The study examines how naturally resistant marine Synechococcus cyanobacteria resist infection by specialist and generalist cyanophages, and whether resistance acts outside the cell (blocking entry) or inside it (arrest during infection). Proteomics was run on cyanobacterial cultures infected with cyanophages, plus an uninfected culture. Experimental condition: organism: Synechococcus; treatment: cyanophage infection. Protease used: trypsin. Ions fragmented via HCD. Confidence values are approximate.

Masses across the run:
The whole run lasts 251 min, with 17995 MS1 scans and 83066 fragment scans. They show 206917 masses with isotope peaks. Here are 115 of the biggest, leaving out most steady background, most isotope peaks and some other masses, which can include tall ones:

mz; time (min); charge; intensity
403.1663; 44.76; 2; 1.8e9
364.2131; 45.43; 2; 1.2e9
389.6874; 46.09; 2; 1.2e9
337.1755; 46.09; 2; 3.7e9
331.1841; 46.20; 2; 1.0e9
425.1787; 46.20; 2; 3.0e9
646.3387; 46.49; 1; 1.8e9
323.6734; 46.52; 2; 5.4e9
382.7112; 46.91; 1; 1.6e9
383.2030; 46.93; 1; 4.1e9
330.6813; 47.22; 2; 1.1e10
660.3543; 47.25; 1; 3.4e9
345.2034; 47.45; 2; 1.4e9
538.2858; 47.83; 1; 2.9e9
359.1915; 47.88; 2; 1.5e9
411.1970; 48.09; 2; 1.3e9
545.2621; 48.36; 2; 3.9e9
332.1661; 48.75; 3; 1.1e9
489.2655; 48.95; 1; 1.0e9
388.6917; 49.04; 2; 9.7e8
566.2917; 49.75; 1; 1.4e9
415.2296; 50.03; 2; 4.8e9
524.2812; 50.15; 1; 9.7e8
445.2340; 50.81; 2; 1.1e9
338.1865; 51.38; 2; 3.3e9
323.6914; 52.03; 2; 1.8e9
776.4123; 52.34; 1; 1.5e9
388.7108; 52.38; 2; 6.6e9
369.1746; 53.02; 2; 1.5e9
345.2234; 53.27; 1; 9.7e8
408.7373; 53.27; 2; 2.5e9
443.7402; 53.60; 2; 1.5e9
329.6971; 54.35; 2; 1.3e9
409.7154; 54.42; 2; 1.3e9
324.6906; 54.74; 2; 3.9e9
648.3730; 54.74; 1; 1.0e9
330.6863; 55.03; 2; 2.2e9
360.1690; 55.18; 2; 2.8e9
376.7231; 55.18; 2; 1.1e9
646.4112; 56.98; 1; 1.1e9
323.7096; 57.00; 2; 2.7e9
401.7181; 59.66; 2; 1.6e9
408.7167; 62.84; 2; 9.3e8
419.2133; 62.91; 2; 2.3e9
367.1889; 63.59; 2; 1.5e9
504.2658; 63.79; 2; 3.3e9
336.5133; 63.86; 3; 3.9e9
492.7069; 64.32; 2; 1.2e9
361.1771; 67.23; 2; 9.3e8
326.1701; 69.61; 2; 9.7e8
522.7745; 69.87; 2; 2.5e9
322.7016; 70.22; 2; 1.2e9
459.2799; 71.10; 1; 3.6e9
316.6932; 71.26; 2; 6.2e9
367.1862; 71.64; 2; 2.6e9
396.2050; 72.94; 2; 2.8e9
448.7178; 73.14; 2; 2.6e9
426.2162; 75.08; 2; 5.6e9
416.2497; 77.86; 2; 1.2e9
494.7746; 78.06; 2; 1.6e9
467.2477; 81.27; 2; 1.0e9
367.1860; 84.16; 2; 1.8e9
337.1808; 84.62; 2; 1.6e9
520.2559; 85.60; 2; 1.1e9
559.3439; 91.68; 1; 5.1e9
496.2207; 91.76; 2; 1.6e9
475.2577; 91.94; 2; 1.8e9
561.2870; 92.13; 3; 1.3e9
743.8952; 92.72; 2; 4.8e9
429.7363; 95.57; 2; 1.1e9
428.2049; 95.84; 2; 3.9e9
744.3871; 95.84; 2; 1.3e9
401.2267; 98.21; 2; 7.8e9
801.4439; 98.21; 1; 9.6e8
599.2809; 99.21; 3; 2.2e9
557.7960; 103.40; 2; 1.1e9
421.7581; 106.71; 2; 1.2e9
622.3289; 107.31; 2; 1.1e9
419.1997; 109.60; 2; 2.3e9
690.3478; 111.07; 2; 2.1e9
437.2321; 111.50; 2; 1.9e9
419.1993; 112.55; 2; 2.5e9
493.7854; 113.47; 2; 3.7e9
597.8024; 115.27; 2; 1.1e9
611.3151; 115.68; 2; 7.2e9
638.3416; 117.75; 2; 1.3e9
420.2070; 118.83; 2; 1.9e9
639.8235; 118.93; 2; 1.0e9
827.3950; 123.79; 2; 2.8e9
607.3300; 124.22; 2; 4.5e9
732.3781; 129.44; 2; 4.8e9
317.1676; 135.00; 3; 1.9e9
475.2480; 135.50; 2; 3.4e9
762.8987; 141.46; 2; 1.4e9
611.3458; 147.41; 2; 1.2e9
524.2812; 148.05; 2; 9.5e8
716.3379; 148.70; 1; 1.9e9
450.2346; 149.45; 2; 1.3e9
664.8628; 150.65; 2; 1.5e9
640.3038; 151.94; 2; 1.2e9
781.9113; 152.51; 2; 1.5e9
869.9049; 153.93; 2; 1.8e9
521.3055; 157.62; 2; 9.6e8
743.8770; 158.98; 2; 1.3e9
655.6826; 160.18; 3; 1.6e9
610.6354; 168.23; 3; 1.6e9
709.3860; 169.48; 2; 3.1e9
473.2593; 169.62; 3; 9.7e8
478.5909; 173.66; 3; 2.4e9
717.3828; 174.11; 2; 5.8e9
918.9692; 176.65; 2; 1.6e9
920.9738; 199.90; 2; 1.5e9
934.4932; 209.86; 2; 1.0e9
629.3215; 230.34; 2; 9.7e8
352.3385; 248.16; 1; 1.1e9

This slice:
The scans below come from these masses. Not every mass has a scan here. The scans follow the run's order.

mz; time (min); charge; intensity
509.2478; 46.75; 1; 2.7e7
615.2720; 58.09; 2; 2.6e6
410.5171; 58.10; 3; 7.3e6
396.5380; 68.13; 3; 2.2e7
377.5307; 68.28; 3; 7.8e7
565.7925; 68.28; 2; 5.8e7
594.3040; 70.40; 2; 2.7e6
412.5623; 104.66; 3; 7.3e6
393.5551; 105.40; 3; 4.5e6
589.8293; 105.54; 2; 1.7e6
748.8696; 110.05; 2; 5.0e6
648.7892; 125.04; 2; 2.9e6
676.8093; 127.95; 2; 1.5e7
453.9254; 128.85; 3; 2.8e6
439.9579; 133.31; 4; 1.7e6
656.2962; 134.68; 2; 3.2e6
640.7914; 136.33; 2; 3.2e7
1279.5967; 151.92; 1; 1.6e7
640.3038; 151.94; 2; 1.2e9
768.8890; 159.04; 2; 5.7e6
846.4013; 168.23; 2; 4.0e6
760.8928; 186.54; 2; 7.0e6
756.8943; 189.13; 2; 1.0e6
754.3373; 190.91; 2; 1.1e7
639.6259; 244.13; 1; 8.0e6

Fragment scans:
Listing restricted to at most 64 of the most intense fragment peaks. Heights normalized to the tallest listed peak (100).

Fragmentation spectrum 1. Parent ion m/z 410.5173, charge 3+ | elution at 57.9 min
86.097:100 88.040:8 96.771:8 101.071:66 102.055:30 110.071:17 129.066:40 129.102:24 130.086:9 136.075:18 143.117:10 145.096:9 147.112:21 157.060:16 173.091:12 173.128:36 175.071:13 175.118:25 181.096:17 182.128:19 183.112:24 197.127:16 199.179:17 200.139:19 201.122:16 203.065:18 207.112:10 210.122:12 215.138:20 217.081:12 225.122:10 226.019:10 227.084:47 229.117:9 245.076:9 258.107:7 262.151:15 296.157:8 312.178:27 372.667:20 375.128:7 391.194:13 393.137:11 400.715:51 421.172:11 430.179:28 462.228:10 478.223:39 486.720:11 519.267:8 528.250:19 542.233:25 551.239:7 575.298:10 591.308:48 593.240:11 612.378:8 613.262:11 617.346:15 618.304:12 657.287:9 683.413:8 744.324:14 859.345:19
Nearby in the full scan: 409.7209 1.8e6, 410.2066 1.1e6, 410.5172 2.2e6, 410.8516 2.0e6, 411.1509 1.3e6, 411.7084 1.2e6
Suggested sequence: GAELDSETDHR (0.99)
Peaks accounted for:
ion	m/z
y1	175.118
y2	312.178
y4	528.250
y5	657.287
y6	744.324
y6^2	372.667
y7	859.345
y7^2	430.179
y8^2	486.720
y9^2	551.239
b2	129.066
b3	258.107
y7-H2O^2	421.172
y9-H2O^2	542.233
a2	101.071
imm(L/I)	86.097
imm(D)	88.040
imm(E)	102.055
imm(H)	110.071

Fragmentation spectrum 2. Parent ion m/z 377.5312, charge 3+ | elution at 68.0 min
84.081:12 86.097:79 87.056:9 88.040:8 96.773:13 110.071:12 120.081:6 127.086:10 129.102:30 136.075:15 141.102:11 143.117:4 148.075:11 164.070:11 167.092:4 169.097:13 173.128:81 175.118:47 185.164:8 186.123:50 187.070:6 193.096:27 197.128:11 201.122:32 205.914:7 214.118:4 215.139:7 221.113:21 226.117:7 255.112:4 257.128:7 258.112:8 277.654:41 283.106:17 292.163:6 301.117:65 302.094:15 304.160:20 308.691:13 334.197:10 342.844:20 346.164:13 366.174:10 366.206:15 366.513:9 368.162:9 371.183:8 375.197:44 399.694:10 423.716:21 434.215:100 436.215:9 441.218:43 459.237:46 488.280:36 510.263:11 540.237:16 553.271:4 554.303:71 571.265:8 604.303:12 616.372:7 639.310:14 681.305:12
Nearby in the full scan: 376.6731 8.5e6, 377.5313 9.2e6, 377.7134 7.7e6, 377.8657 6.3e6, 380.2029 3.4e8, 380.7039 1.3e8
Suggested sequence: NVADDKLAER (0.99)
Peaks accounted for:
ion	m/z
y1	175.118
y2	304.160
y3	375.197
y4	488.280
y5	616.372
y5^2	308.691
y6^2	366.206
y7^2	423.716
y8^2	459.237
b2	214.118
a1	87.056
a2	186.123
int. ADD	302.094
imm(K-NH3)	84.081
imm(L/I)	86.097
imm(D)	88.040

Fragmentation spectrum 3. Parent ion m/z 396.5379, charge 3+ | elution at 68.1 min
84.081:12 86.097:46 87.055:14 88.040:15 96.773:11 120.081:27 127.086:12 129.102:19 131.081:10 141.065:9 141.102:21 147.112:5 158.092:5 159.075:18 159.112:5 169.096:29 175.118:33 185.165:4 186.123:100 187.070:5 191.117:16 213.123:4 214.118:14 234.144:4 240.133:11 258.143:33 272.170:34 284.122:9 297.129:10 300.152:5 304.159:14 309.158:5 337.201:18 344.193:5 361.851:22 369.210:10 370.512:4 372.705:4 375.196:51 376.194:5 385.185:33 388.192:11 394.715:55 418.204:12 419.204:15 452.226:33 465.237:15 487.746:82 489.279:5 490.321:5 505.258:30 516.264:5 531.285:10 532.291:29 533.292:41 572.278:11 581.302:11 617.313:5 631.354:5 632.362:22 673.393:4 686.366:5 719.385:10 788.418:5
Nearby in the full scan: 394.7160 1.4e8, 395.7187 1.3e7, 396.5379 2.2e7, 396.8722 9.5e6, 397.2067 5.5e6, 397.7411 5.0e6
Compared with scan 2, this peptide measures about 57.02 Da heavier. The peaks in common include that scan's b2, y1, y2 and y3. Shifted by that mass, divided by the ion's charge: that scan's y5 to 673.393, y5^2 to 337.201, y6^2 to 394.715, y7^2 to 452.226, y8^2 to 487.746.
Suggested sequence: NVADDK(+57.02)LAER (0.75)
Peaks accounted for:
ion	m/z
y1	175.118
y2	304.159
y3	375.196
y5	673.393
y5^2	337.201
y6	788.418
y6^2	394.715
y7^2	452.226
y8^2	487.746
b2	214.118
y1-NH3	158.092
a1	87.055
a2	186.123
int. AD-CO	159.075
int. AD	187.070
imm(L/I)	86.097
imm(D)	88.040

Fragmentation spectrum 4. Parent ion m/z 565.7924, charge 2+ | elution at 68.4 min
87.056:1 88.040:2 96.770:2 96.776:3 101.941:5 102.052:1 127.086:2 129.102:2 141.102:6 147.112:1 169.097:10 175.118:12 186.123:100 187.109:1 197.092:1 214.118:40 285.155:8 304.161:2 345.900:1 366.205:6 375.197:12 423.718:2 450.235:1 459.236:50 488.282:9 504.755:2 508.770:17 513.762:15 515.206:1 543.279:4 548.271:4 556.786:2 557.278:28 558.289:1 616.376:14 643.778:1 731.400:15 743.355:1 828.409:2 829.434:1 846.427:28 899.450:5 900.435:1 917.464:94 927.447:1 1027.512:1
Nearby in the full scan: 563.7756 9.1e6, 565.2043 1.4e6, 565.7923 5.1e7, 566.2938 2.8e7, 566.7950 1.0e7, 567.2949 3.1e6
Same neutral mass as scan 2, in a different charge state and at about the same time. Recurring here: scan 2's y1, y2, y3, y4, y5, y6^2, y7^2 and y8^2.
Suggested sequence: NVADDKLAER (0.99)
Peaks accounted for:
ion	m/z
y1	175.118
y2	304.161
y3	375.197
y4	488.282
y5	616.376
y6	731.400
y6^2	366.205
y7	846.427
y7^2	423.718
y8	917.464
y8^2	459.236
y9^2	508.770
b2	214.118
b3	285.155
b5	515.206
y8-H2O	899.450
y8-NH3	900.435
y8-H2O^2	450.235
b2-NH3	197.092
a1	87.056
a2	186.123
parent-H2O^2	556.786
parent-NH3^2	557.278
imm(D)	88.040

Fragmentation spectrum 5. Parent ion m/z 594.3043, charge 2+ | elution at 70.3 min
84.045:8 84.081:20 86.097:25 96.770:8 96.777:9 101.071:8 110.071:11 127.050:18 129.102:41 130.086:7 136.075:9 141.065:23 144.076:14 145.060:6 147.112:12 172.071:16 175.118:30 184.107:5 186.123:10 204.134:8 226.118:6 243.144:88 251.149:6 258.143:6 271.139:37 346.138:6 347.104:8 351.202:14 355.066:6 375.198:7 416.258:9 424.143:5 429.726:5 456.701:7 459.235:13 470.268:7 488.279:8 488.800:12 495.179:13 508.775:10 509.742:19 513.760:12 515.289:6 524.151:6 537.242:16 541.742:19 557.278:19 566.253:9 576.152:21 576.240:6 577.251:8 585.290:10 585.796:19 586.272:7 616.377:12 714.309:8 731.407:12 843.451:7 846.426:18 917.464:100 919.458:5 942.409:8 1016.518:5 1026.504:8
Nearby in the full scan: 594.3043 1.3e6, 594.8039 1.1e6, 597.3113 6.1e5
Against scan 2, this peptide measures about 57.02 Da heavier. Recurring here: scan 2's y1, y3, y4, y5 and y8^2. Moved by the same mass: that scan's b2 to 271.139.
Suggested sequence: (+57.02)-NVADDKLAER (0.85)
Peaks accounted for:
ion	m/z
y1	175.118
y3	375.198
y4	488.279
y5	616.377
y6	731.407
y7	846.426
y8	917.464
y8^2	459.235
y9^2	508.775
b1	172.071
b2	271.139
y4-H2O	470.268
a1	144.076
a2	243.144
parent-H2O^2	585.290
parent-NH3^2	585.796
imm(E-H2O)	84.045
imm(K-NH3)	84.081
imm(L/I)	86.097

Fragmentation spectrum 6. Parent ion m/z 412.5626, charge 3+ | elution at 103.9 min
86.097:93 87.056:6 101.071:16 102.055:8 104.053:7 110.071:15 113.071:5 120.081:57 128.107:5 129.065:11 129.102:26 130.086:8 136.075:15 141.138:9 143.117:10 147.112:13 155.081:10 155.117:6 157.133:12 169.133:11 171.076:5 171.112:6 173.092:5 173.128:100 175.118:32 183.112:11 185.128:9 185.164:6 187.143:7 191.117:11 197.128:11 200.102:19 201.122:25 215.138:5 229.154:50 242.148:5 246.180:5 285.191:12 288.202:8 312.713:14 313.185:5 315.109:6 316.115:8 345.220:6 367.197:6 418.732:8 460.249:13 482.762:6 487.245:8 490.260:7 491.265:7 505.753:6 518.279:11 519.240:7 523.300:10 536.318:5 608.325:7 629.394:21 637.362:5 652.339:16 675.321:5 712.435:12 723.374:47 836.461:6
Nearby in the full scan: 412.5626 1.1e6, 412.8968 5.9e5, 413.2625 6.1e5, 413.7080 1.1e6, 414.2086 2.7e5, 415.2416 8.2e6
Suggested sequence: TVAGAIAEYK(+57.02)R (0.70)
Peaks accounted for:
ion	m/z
y1	175.118
y3	523.300
y4	652.339
y5	723.374
y6	836.461
y6^2	418.732
y8^2	482.762
y9^2	518.279
b2	201.122
b2-H2O	183.112
a2	173.128
int. AG-CO	101.071
int. AG	129.065
int. VA-CO	143.117
int. AI-CO	157.133
int. VA	171.112
int. AI	185.128
int. AGA	200.102
int. GAI	242.148
int. AGAI	313.185
imm(L/I)	86.097
imm(E)	102.055
imm(Y)	136.075

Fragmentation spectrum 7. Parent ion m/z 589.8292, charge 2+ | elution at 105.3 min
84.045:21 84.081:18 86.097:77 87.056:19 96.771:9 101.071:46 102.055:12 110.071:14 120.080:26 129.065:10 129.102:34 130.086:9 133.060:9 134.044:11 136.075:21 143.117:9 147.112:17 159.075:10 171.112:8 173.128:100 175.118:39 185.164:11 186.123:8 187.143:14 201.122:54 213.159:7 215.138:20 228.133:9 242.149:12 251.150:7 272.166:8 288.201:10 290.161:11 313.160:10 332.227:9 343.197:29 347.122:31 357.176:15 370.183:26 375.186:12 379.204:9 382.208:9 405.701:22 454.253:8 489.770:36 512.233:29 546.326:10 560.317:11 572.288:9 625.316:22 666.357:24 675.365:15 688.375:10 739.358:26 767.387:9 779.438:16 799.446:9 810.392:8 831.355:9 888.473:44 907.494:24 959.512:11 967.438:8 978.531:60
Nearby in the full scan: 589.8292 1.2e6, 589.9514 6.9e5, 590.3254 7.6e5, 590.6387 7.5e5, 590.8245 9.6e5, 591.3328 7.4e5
Suggested sequence: TVAGAIAEYKR (0.99)
Peaks accounted for:
ion	m/z
y1	175.118
y5	666.357
y6	779.438
y8	907.494
y8^2	454.253
y9	978.531
y9^2	489.770
b2	201.122
b5-H2O	382.208
a2	173.128
int. VAG	228.133
int. GAI	242.149
imm(E-H2O)	84.045
imm(K-NH3)	84.081
imm(L/I)	86.097
imm(E)	102.055
imm(Y)	136.075

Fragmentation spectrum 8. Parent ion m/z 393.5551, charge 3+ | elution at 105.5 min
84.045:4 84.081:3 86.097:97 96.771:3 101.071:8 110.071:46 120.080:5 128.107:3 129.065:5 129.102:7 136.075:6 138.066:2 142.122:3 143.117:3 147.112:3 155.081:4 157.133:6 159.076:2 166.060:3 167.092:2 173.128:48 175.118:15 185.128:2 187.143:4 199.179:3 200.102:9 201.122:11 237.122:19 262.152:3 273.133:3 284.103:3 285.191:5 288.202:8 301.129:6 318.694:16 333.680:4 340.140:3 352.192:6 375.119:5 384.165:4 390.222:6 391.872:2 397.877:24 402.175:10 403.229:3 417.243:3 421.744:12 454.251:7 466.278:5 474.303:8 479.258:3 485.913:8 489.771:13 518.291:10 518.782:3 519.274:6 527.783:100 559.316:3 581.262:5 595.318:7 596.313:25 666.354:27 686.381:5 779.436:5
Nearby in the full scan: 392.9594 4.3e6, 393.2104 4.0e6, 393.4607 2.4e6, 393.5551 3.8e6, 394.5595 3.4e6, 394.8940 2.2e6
Same neutral mass as scan 7, at another charge and at about the same time. The peaks in common include scan 7's b2, y1, y5, y6, y8^2 and y9^2.
Suggested sequence: TVAGAIAEYKR (0.99)
Peaks accounted for:
ion	m/z
y1	175.118
y3	466.278
y4	595.318
y5	666.354
y5^2	333.680
y6	779.436
y6^2	390.222
y8^2	454.251
y9^2	489.771
b2	201.122
a2	173.128
int. AGA	200.102
imm(E-H2O)	84.045
imm(K-NH3)	84.081
imm(L/I)	86.097
imm(Y)	136.075

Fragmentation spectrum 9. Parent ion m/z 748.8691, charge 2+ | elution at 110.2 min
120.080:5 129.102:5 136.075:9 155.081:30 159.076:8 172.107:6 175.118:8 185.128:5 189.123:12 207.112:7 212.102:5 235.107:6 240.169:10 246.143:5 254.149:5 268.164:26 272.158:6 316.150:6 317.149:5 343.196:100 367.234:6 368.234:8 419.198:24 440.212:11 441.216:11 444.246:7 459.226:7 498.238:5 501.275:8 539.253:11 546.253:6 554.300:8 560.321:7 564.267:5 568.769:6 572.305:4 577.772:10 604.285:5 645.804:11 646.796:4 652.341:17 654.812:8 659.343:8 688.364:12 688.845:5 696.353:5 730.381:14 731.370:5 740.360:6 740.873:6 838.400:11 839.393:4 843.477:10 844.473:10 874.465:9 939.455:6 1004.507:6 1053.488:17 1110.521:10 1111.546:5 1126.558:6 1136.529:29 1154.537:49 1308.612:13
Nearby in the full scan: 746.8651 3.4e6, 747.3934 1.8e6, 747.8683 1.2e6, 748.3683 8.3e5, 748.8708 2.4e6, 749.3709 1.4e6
Suggested sequence: ASATAHIGETNTPGLG (0.99)
Peaks accounted for:
ion	m/z
y2	189.123
y3	246.143
y4	343.196
y5	444.246
y7	659.343
b2	159.076
b6	539.253
b7	652.341
b9	838.400
b10	939.455
b11	1053.488
b12	1154.537
b12^2	577.772
b14	1308.612
b14^2	654.812
b3-H2O	212.102
b12-H2O	1136.529
b12-H2O^2	568.769
b14-H2O^2	645.804
parent-NH3^2	740.360
int. PG	155.081
int. PGL	268.164

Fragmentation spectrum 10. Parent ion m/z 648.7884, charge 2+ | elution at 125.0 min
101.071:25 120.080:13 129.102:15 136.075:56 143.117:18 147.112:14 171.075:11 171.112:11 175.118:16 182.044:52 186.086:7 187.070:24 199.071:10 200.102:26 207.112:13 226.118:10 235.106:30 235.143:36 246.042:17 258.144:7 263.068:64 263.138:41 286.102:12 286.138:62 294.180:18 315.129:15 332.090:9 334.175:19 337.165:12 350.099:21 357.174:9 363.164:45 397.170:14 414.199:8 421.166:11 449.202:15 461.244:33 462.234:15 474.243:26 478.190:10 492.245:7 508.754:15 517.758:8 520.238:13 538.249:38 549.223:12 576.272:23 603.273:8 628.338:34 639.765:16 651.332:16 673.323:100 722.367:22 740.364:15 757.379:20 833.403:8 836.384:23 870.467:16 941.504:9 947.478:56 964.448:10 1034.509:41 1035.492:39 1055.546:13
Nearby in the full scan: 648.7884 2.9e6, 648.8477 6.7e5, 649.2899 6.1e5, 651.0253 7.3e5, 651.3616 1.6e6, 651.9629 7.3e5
Suggested sequence: DM(+15.99)SPQALN(+0.98)EFK (0.98)
Peaks accounted for:
ion	m/z
y1	147.112
y2	294.180
y4	538.249
y5	651.332
y6	722.367
y8	947.478
y8^2	474.243
y9	1034.509
y9^2	517.758
b2	263.068
b3	350.099
y1-H2O	129.102
y4-H2O	520.238
y7-NH3	833.403
y9-H2O^2	508.754
b2-CH4SO	199.071
b3-CH4SO	286.102
b3-H2O	332.090
imm(Q)	101.071
imm(F)	120.080

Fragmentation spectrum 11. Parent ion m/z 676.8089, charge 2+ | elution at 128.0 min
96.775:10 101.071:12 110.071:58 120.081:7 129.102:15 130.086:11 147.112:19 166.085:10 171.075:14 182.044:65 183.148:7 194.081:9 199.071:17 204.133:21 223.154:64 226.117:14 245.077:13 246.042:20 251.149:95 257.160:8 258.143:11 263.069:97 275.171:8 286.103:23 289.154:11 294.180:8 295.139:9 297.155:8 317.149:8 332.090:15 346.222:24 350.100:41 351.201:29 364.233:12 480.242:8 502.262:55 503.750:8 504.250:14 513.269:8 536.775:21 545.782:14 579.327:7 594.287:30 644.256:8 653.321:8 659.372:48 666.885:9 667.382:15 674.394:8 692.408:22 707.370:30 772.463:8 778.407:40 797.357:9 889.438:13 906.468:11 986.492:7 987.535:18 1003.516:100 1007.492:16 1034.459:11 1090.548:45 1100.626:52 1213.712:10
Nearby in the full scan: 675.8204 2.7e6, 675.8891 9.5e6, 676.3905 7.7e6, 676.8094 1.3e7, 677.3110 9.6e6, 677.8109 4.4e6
Compared with scan 10, this peptide measures about 56.04 Da heavier. Shared peaks include that scan's b2, b3, y1 and y2. Shifted by that mass, divided by the ion's charge: scan 10's y4 to 594.287, y5 to 707.370, y6 to 778.407, y8 to 1003.516, y8^2 to 502.262.
Suggested sequence: DM(+15.99)SPQALNE(+57.02)FK (0.70)
Peaks accounted for:
ion	m/z
y1	147.112
y2	294.180
y3	480.242
y4	594.287
y5	707.370
y6	778.407
y7	906.468
y8	1003.516
y8^2	502.262
y9	1090.548
y9^2	545.782
b2	263.069
b3	350.100
y1-H2O	129.102
y1-NH3	130.086
y7-NH3	889.438
y8-NH3	986.492
y9-H2O^2	536.775
b2-CH4SO	199.071
b3-CH4SO	286.103
b3-H2O	332.090
int. PQA	297.155
imm(Q)	101.071
imm(F)	120.081

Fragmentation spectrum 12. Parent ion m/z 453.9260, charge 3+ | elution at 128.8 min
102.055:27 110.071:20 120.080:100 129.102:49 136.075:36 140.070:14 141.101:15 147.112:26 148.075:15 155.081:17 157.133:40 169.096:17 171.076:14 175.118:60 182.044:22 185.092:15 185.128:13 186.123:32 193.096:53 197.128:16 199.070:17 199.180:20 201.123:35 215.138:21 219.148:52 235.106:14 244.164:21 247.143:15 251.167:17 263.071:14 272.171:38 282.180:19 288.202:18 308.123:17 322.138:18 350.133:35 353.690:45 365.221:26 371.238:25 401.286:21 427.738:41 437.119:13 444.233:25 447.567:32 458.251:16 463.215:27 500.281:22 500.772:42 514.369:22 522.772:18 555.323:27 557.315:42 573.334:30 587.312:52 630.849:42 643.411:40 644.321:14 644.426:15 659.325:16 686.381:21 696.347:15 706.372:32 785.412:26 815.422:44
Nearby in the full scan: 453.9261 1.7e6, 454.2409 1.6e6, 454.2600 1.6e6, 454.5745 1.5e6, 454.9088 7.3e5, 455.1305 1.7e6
Suggested sequence: VFLK(+57.02)EVSEVPR (0.90)
Peaks accounted for:
ion	m/z
y1	175.118
y2	272.171
y3	371.238
y3^2	186.123
y4	500.281
y5	587.312
y6	686.381
y7	815.422
y8^2	500.772
y9^2	557.315
y10^2	630.849
b2	247.143
a2	219.148
imm(E)	102.055
imm(F)	120.080

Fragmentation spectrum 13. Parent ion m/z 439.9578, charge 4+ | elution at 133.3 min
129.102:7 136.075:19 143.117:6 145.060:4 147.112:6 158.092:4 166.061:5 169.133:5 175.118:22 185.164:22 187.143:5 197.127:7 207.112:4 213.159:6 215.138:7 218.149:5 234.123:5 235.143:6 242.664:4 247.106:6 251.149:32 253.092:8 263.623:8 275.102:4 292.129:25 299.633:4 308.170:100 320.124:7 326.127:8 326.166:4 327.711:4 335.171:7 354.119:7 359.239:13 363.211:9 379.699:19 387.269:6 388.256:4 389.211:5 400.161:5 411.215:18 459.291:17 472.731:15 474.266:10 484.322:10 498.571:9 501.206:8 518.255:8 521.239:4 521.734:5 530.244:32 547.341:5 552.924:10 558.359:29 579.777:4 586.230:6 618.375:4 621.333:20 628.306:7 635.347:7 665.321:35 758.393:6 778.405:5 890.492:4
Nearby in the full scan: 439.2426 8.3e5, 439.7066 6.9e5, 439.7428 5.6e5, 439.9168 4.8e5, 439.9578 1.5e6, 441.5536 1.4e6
Suggested sequence: FDHTPVDGEHFDLAR picked at isotope +1 (0.99)
Peaks accounted for:
ion	m/z
y1	175.118
y3	359.239
y4	474.266
y5	621.333
y6	758.393
y6^2	379.699
y8^2	472.731
y9^2	530.244
y10^2	579.777
y11^2	628.306
y13^3	498.571
b3	400.161
b4	501.206
b5^2	299.633
y1-NH3	158.092
y9-H2O^2	521.239
y9-NH3^2	521.734

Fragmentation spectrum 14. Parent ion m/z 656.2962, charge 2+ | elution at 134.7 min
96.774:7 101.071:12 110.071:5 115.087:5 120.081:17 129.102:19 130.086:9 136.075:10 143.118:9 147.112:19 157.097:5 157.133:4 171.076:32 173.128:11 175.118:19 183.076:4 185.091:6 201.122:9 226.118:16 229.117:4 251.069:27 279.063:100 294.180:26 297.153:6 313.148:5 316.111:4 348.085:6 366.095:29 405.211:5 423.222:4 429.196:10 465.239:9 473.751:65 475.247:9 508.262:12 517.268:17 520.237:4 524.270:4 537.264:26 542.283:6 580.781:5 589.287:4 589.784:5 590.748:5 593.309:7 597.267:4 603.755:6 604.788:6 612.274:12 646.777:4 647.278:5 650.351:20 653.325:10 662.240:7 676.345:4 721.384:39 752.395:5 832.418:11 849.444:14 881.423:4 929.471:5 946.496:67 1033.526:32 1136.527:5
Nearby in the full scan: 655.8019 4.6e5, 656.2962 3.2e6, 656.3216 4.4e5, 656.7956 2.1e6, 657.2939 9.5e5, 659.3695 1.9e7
Suggested sequence: DM(+31.99)SPQALNEFK (0.85)
Peaks accounted for:
ion	m/z
y1	147.112
y2	294.180
y3	423.222
y4	537.264
y5	650.351
y6	721.384
y7	849.444
y8	946.496
y8^2	473.751
y9	1033.526
y9^2	517.268
b2	279.063
b3	366.095
b6	662.240
y1-H2O	129.102
y1-NH3	130.086
y3-H2O	405.211
y4-NH3	520.237
y7-NH3	832.418
y8-NH3	929.471
y8-NH3^2	465.239
y9-H2O^2	508.262
b3-H2O	348.085
a2	251.069
int. SP-CO	157.097
int. SP	185.091
int. PQ	226.118
int. PQA	297.153
int. SPQ	313.148
int. PQALNE	653.325
imm(Q)	101.071
imm(F)	120.081

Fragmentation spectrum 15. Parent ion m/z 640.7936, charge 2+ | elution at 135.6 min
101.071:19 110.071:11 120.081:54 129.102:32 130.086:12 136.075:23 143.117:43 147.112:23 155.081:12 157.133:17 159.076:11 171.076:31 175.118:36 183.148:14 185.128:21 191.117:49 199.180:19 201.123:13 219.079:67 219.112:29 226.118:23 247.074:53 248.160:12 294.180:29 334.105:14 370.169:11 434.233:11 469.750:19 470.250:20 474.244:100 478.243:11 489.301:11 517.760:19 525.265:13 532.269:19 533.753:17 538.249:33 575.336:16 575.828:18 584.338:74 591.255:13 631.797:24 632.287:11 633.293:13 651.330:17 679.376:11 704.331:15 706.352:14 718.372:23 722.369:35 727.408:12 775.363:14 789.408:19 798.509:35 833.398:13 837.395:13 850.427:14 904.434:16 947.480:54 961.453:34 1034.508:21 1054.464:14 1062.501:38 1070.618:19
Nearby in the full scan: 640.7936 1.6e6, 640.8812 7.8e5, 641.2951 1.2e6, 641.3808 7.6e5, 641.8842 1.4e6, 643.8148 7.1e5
Relative to scan 10, the neutral mass is about 15.99 Da lighter. Recurring here: scan 10's y2, y4, y5, y6, y8, y8^2, y9 and y9^2. Moved by the same mass: that scan's b2 to 247.074, b3 to 334.105.
Suggested sequence: DMSPQALN(+0.98)EFK (0.95)
Peaks accounted for:
ion	m/z
y1	147.112
y2	294.180
y4	538.249
y5	651.330
y6	722.369
y7	850.427
y8	947.480
y8^2	474.244
y9	1034.508
y9^2	517.760
b2	247.074
b3	334.105
y1-H2O	129.102
y1-NH3	130.086
y7-NH3	833.398
a2	219.079
int. PQALN(+0.98)	525.265
imm(Q)	101.071
imm(F)	120.081

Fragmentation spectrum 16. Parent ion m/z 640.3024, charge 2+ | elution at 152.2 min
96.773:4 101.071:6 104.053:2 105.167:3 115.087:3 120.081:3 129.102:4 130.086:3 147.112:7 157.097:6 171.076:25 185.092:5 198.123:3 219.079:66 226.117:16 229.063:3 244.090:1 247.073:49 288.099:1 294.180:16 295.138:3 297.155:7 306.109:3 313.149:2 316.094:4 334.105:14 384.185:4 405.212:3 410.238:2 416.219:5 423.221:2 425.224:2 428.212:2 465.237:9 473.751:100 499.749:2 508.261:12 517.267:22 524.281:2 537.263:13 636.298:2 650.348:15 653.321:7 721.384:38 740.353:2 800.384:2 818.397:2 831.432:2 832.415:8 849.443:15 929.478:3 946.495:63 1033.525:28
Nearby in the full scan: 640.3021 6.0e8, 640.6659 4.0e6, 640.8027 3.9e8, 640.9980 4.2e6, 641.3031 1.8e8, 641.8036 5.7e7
Against scan 15, this peptide measures about 0.98 Da lighter. Recurring here: that scan's b2, b3, y1 and y2. Moved by the same mass: scan 15's y4 to 537.263, y5 to 650.348, y6 to 721.384, y7 to 849.443, y8 to 946.495.
Suggested sequence: DMSPQALNEFK (0.99)
Peaks accounted for:
ion	m/z
y1	147.112
y2	294.180
y3	423.221
y4	537.263
y5	650.348
y6	721.384
y7	849.443
y7^2	425.224
y8	946.495
y8^2	473.751
y9	1033.525
y9^2	517.267
b2	247.073
b3	334.105
y1-H2O	129.102
y1-NH3	130.086
y3-H2O	405.212
y7-H2O	831.432
y7-NH3	832.415
y7-H2O^2	416.219
y8-NH3^2	465.237
y9-H2O^2	508.261
b2-H2O	229.063
b3-H2O	316.094
a2	219.079
a3	306.109
int. SP-CO	157.097
int. SP	185.092
int. PQ-CO	198.123
int. PQ	226.117
int. NE	244.090
int. SPQ-H2O	295.138
int. PQA	297.155
int. SPQ	313.149
int. SPQA	384.185
int. PQAL	410.238
int. ALNE	428.212
int. PQALN	524.281
int. PQALNE	653.321
imm(Q)	101.071
imm(M)	104.053
imm(F)	120.081

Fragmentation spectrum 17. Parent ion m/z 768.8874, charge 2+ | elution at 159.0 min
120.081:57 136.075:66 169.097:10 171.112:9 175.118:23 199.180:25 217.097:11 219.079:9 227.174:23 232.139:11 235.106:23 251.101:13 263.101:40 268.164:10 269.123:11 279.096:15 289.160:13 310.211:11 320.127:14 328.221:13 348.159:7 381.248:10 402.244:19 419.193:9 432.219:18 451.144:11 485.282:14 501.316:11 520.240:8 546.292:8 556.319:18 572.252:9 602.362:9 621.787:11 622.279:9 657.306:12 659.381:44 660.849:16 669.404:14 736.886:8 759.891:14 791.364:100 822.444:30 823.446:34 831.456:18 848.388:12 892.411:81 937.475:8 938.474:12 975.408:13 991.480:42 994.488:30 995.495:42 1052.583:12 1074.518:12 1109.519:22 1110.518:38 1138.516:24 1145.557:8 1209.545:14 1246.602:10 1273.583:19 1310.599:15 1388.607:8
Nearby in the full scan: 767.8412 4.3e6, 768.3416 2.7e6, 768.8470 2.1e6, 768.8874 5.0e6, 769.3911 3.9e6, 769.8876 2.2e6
Suggested sequence: LLTAM(+15.99)VTPFDAEGR (0.99)
Peaks accounted for:
ion	m/z
y1	175.118
y2	232.139
y4	432.219
y7	791.364
y8	892.411
y9	991.480
y10	1138.516
y11	1209.545
y12	1310.599
b2	227.174
b3	328.221
b5	546.292
y10-CH4SO	1074.518
y11-CH4SO	1145.557
y12-CH4SO	1246.602
b3-H2O	310.211
b4-H2O	381.248
a2	199.180
parent-CH4SO^2	736.886
int. TAM(+15.99)	320.127
int. M(+15.99)VT	348.159
int. TAM(+15.99)V	419.193
imm(F)	120.081
Looks chimeric with: FDYDGDYGTVLNR/2 at m/z 767.84, with b2 263.101, y2 289.160, y3 402.244, y5 602.362, y6 659.381, y7 822.444, y8 937.475, y9 994.488, y10 1109.519

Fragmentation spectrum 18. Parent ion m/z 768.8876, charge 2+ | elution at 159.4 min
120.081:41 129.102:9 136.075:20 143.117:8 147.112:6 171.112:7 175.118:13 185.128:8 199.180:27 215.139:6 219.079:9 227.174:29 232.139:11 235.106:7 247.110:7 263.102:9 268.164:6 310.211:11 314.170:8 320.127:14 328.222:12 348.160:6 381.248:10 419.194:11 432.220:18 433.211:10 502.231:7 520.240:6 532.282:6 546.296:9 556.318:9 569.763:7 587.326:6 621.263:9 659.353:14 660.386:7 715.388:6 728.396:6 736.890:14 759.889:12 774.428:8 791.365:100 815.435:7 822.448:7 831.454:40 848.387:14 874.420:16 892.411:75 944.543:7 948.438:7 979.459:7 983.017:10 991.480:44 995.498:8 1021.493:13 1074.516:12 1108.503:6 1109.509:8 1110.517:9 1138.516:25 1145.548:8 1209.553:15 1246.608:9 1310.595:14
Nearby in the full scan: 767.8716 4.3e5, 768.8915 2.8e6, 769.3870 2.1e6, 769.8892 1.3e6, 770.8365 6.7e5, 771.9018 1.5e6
Same precursor as scan 17 and at about the same time. Shared peaks include that scan's y2, y4, y7, y8, y9, y10, y11 and y12.
Suggested sequence: LLTAM(+15.99)VTPFDAEGR (0.99)
Peaks accounted for:
ion	m/z
y1	175.118
y2	232.139
y4	432.220
y7	791.365
y8	892.411
y9	991.480
y10	1138.516
y10^2	569.763
y11	1209.553
y12	1310.595
b2	227.174
b3	328.222
b5	546.296
y10-CH4SO	1074.516
y11-CH4SO	1145.548
y12-CH4SO	1246.608
b3-H2O	310.211
b4-H2O	381.248
b7-H2O	728.396
a2	199.180
parent-CH4SO^2	736.890
parent-H2O^2	759.889
int. LT	215.139
int. AM(+15.99)	219.079
int. FD-CO	235.106
int. M(+15.99)V	247.110
int. FD	263.102
int. TAM(+15.99)	320.127
int. M(+15.99)VT	348.160
int. TAM(+15.99)V	419.194
int. LTAM(+15.99)	433.211
imm(F)	120.081

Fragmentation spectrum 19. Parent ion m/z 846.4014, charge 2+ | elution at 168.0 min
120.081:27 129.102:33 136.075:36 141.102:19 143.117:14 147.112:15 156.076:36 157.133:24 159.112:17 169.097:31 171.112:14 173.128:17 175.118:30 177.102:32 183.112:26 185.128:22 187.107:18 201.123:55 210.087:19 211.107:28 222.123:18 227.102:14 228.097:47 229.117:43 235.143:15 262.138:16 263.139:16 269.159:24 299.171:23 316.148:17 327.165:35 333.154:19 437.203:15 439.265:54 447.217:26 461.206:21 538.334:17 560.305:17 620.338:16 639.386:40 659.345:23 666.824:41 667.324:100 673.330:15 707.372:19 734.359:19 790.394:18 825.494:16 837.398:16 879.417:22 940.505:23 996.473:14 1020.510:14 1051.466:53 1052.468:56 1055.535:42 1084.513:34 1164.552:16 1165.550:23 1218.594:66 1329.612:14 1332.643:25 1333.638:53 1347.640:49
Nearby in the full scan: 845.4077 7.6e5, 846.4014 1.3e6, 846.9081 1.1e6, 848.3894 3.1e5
Suggested sequence: ASSVEYDDSVTVGILH (0.90)
Peaks accounted for:
ion	m/z
y1	156.076
y2	269.159
y4	439.265
y5	538.334
y6	639.386
y9	940.505
y10	1055.535
y11	1218.594
y12	1347.640
b3-H2O	228.097
b4-H2O	327.165
parent-H2O^2	837.398
int. SVE	316.148
imm(Y)	136.075

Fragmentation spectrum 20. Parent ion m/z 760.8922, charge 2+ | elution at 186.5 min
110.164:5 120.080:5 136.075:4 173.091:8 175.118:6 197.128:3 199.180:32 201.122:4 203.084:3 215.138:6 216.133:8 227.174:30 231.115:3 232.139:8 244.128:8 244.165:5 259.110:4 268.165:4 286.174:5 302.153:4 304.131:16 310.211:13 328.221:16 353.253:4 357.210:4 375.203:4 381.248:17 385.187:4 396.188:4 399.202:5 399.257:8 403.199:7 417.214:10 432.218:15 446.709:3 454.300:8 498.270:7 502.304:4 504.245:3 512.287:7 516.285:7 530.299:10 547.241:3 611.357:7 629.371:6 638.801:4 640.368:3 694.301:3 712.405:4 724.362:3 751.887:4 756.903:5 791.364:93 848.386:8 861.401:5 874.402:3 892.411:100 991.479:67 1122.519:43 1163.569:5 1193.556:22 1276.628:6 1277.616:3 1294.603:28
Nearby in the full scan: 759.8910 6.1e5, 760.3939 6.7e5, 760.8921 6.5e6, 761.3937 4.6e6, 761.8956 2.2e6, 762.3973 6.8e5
Relative to scan 17, the neutral mass is about 15.99 Da lighter. Recurring here: scan 17's b2, b3, y1, y2, y4, y7, y8 and y9. Shifted by that mass: that scan's b5 to 530.299, y10 to 1122.519, y11 to 1193.556, y12 to 1294.603.
Suggested sequence: LLTAMVTPFDAEGR (0.99)
Peaks accounted for:
ion	m/z
y1	175.118
y2	232.139
y4	432.218
y5	547.241
y7	791.364
y7^2	396.188
y8	892.411
y8^2	446.709
y9	991.479
y10	1122.519
y11	1193.556
y12	1294.603
b2	227.174
b3	328.221
b4	399.257
b5	530.299
b6	629.371
y8-H2O	874.402
y12-H2O^2	638.801
b3-H2O	310.211
b4-H2O	381.248
b5-H2O	512.287
b6-H2O	611.357
b7-H2O	712.405
a2	199.180
a5	502.304
parent-H2O^2	751.887
int. TA	173.091
int. LT-H2O	197.128
int. VT	201.122
int. AM	203.084
int. LT	215.138
int. MV	231.115
int. LTA-H2O	268.165
int. LTA	286.174
int. AMV	302.153
int. TAM	304.131
int. TAMV	403.199
int. LTAM	417.214
imm(F)	120.080

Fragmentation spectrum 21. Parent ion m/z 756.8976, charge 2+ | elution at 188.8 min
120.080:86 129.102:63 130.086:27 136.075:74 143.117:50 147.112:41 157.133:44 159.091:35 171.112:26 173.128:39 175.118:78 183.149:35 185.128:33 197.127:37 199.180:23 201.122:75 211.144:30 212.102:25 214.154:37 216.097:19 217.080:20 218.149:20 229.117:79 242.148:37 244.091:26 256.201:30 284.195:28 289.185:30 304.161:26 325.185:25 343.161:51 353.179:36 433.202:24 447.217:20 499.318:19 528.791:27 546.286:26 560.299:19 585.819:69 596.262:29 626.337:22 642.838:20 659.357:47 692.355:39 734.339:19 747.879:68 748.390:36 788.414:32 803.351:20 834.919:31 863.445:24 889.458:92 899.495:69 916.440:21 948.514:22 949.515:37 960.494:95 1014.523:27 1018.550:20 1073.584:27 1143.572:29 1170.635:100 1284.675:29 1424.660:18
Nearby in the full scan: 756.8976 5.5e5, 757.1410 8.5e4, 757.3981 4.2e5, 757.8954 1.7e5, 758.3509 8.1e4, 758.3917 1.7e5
Suggested sequence: VENPLATELLEER (0.99)
Peaks accounted for:
ion	m/z
y1	175.118
y2	304.161
y3	433.202
y4	546.286
y6	788.414
y7	889.458
y8	960.494
y9	1073.584
y10	1170.635
y10^2	585.819
y11	1284.675
y11^2	642.838
b2	229.117
b3	343.161
a2	201.122
parent-NH3^2	748.390
int. LA-CO	157.133
int. PL-CO	183.149
int. LA	185.128
int. PL	211.144
int. NP	212.102
int. EN-CO	216.097
int. EN	244.091
int. NPL	325.185

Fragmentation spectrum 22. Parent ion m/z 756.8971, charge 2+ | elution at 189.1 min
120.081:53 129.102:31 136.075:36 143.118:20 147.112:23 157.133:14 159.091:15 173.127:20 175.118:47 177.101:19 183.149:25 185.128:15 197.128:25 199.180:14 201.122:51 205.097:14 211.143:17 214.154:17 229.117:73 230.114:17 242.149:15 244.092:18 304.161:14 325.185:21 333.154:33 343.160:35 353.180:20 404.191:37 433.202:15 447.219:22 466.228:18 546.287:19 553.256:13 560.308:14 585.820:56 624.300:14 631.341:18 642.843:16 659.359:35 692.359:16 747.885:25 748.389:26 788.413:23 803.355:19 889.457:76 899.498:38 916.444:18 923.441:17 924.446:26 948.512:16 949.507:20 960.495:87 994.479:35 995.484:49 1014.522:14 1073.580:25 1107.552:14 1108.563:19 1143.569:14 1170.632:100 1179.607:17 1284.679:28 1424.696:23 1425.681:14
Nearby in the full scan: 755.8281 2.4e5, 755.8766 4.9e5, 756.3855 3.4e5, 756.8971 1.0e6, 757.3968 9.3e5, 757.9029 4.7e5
The same precursor as scan 21 and at about the same time. The peaks in common include that scan's y6, y7, y8, y9, y10, y10^2, y11 and y11^2.
Suggested sequence: VENPLATELLEER (0.99)
Peaks accounted for:
ion	m/z
y1	175.118
y2	304.161
y3	433.202
y4	546.287
y6	788.413
y7	889.457
y8	960.495
y9	1073.580
y10	1170.632
y10^2	585.820
y11	1284.679
y11^2	642.843
b2	229.117
b3	343.160
a2	201.122
parent-H2O^2	747.885
parent-NH3^2	748.389
int. LA-CO	157.133
int. PL-CO	183.149
int. LA	185.128
int. PL	211.143
int. EN	244.092
int. NPL	325.185

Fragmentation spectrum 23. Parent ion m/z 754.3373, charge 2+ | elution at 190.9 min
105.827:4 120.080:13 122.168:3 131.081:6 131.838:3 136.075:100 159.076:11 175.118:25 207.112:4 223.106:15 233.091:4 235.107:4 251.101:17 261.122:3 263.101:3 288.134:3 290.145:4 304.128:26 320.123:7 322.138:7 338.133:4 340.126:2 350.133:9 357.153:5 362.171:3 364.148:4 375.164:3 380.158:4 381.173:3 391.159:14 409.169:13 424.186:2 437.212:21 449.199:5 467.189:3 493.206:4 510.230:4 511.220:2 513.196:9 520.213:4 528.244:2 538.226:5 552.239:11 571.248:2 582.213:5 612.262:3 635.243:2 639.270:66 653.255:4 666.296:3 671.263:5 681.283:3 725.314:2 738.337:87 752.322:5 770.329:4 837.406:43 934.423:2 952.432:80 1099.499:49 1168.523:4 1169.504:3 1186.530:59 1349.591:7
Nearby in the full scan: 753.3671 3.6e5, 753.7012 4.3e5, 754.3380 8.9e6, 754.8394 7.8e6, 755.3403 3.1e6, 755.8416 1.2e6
Suggested sequence: no confident match

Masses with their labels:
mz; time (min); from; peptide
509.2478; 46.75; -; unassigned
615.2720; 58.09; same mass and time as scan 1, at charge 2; GAELDSETDHR
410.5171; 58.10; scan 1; GAELDSETDHR
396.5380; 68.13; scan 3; NVADDK(+57.02)LAER (uncertain)
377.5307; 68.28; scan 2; NVADDKLAER
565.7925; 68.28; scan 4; NVADDKLAER
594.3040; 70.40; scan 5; (+57.02)-NVADDKLAER
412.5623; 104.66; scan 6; TVAGAIAEYK(+57.02)R (uncertain)
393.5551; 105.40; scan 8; TVAGAIAEYKR
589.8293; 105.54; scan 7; TVAGAIAEYKR
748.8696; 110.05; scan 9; ASATAHIGETNTPGLG
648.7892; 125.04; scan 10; DM(+15.99)SPQALN(+0.98)EFK
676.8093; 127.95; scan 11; DM(+15.99)SPQALNE(+57.02)FK (uncertain)
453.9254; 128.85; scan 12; VFLK(+57.02)EVSEVPR
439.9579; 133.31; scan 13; FDHTPVDGEHFDLAR picked at isotope +1
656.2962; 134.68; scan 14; DM(+31.99)SPQALNEFK
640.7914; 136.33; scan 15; DMSPQALN(+0.98)EFK
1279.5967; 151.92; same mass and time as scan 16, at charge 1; DMSPQALNEFK
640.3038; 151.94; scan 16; DMSPQALNEFK
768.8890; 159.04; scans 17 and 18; LLTAM(+15.99)VTPFDAEGR
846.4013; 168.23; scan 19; ASSVEYDDSVTVGILH
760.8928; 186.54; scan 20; LLTAMVTPFDAEGR
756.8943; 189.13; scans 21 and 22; VENPLATELLEER
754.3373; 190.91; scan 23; unassigned
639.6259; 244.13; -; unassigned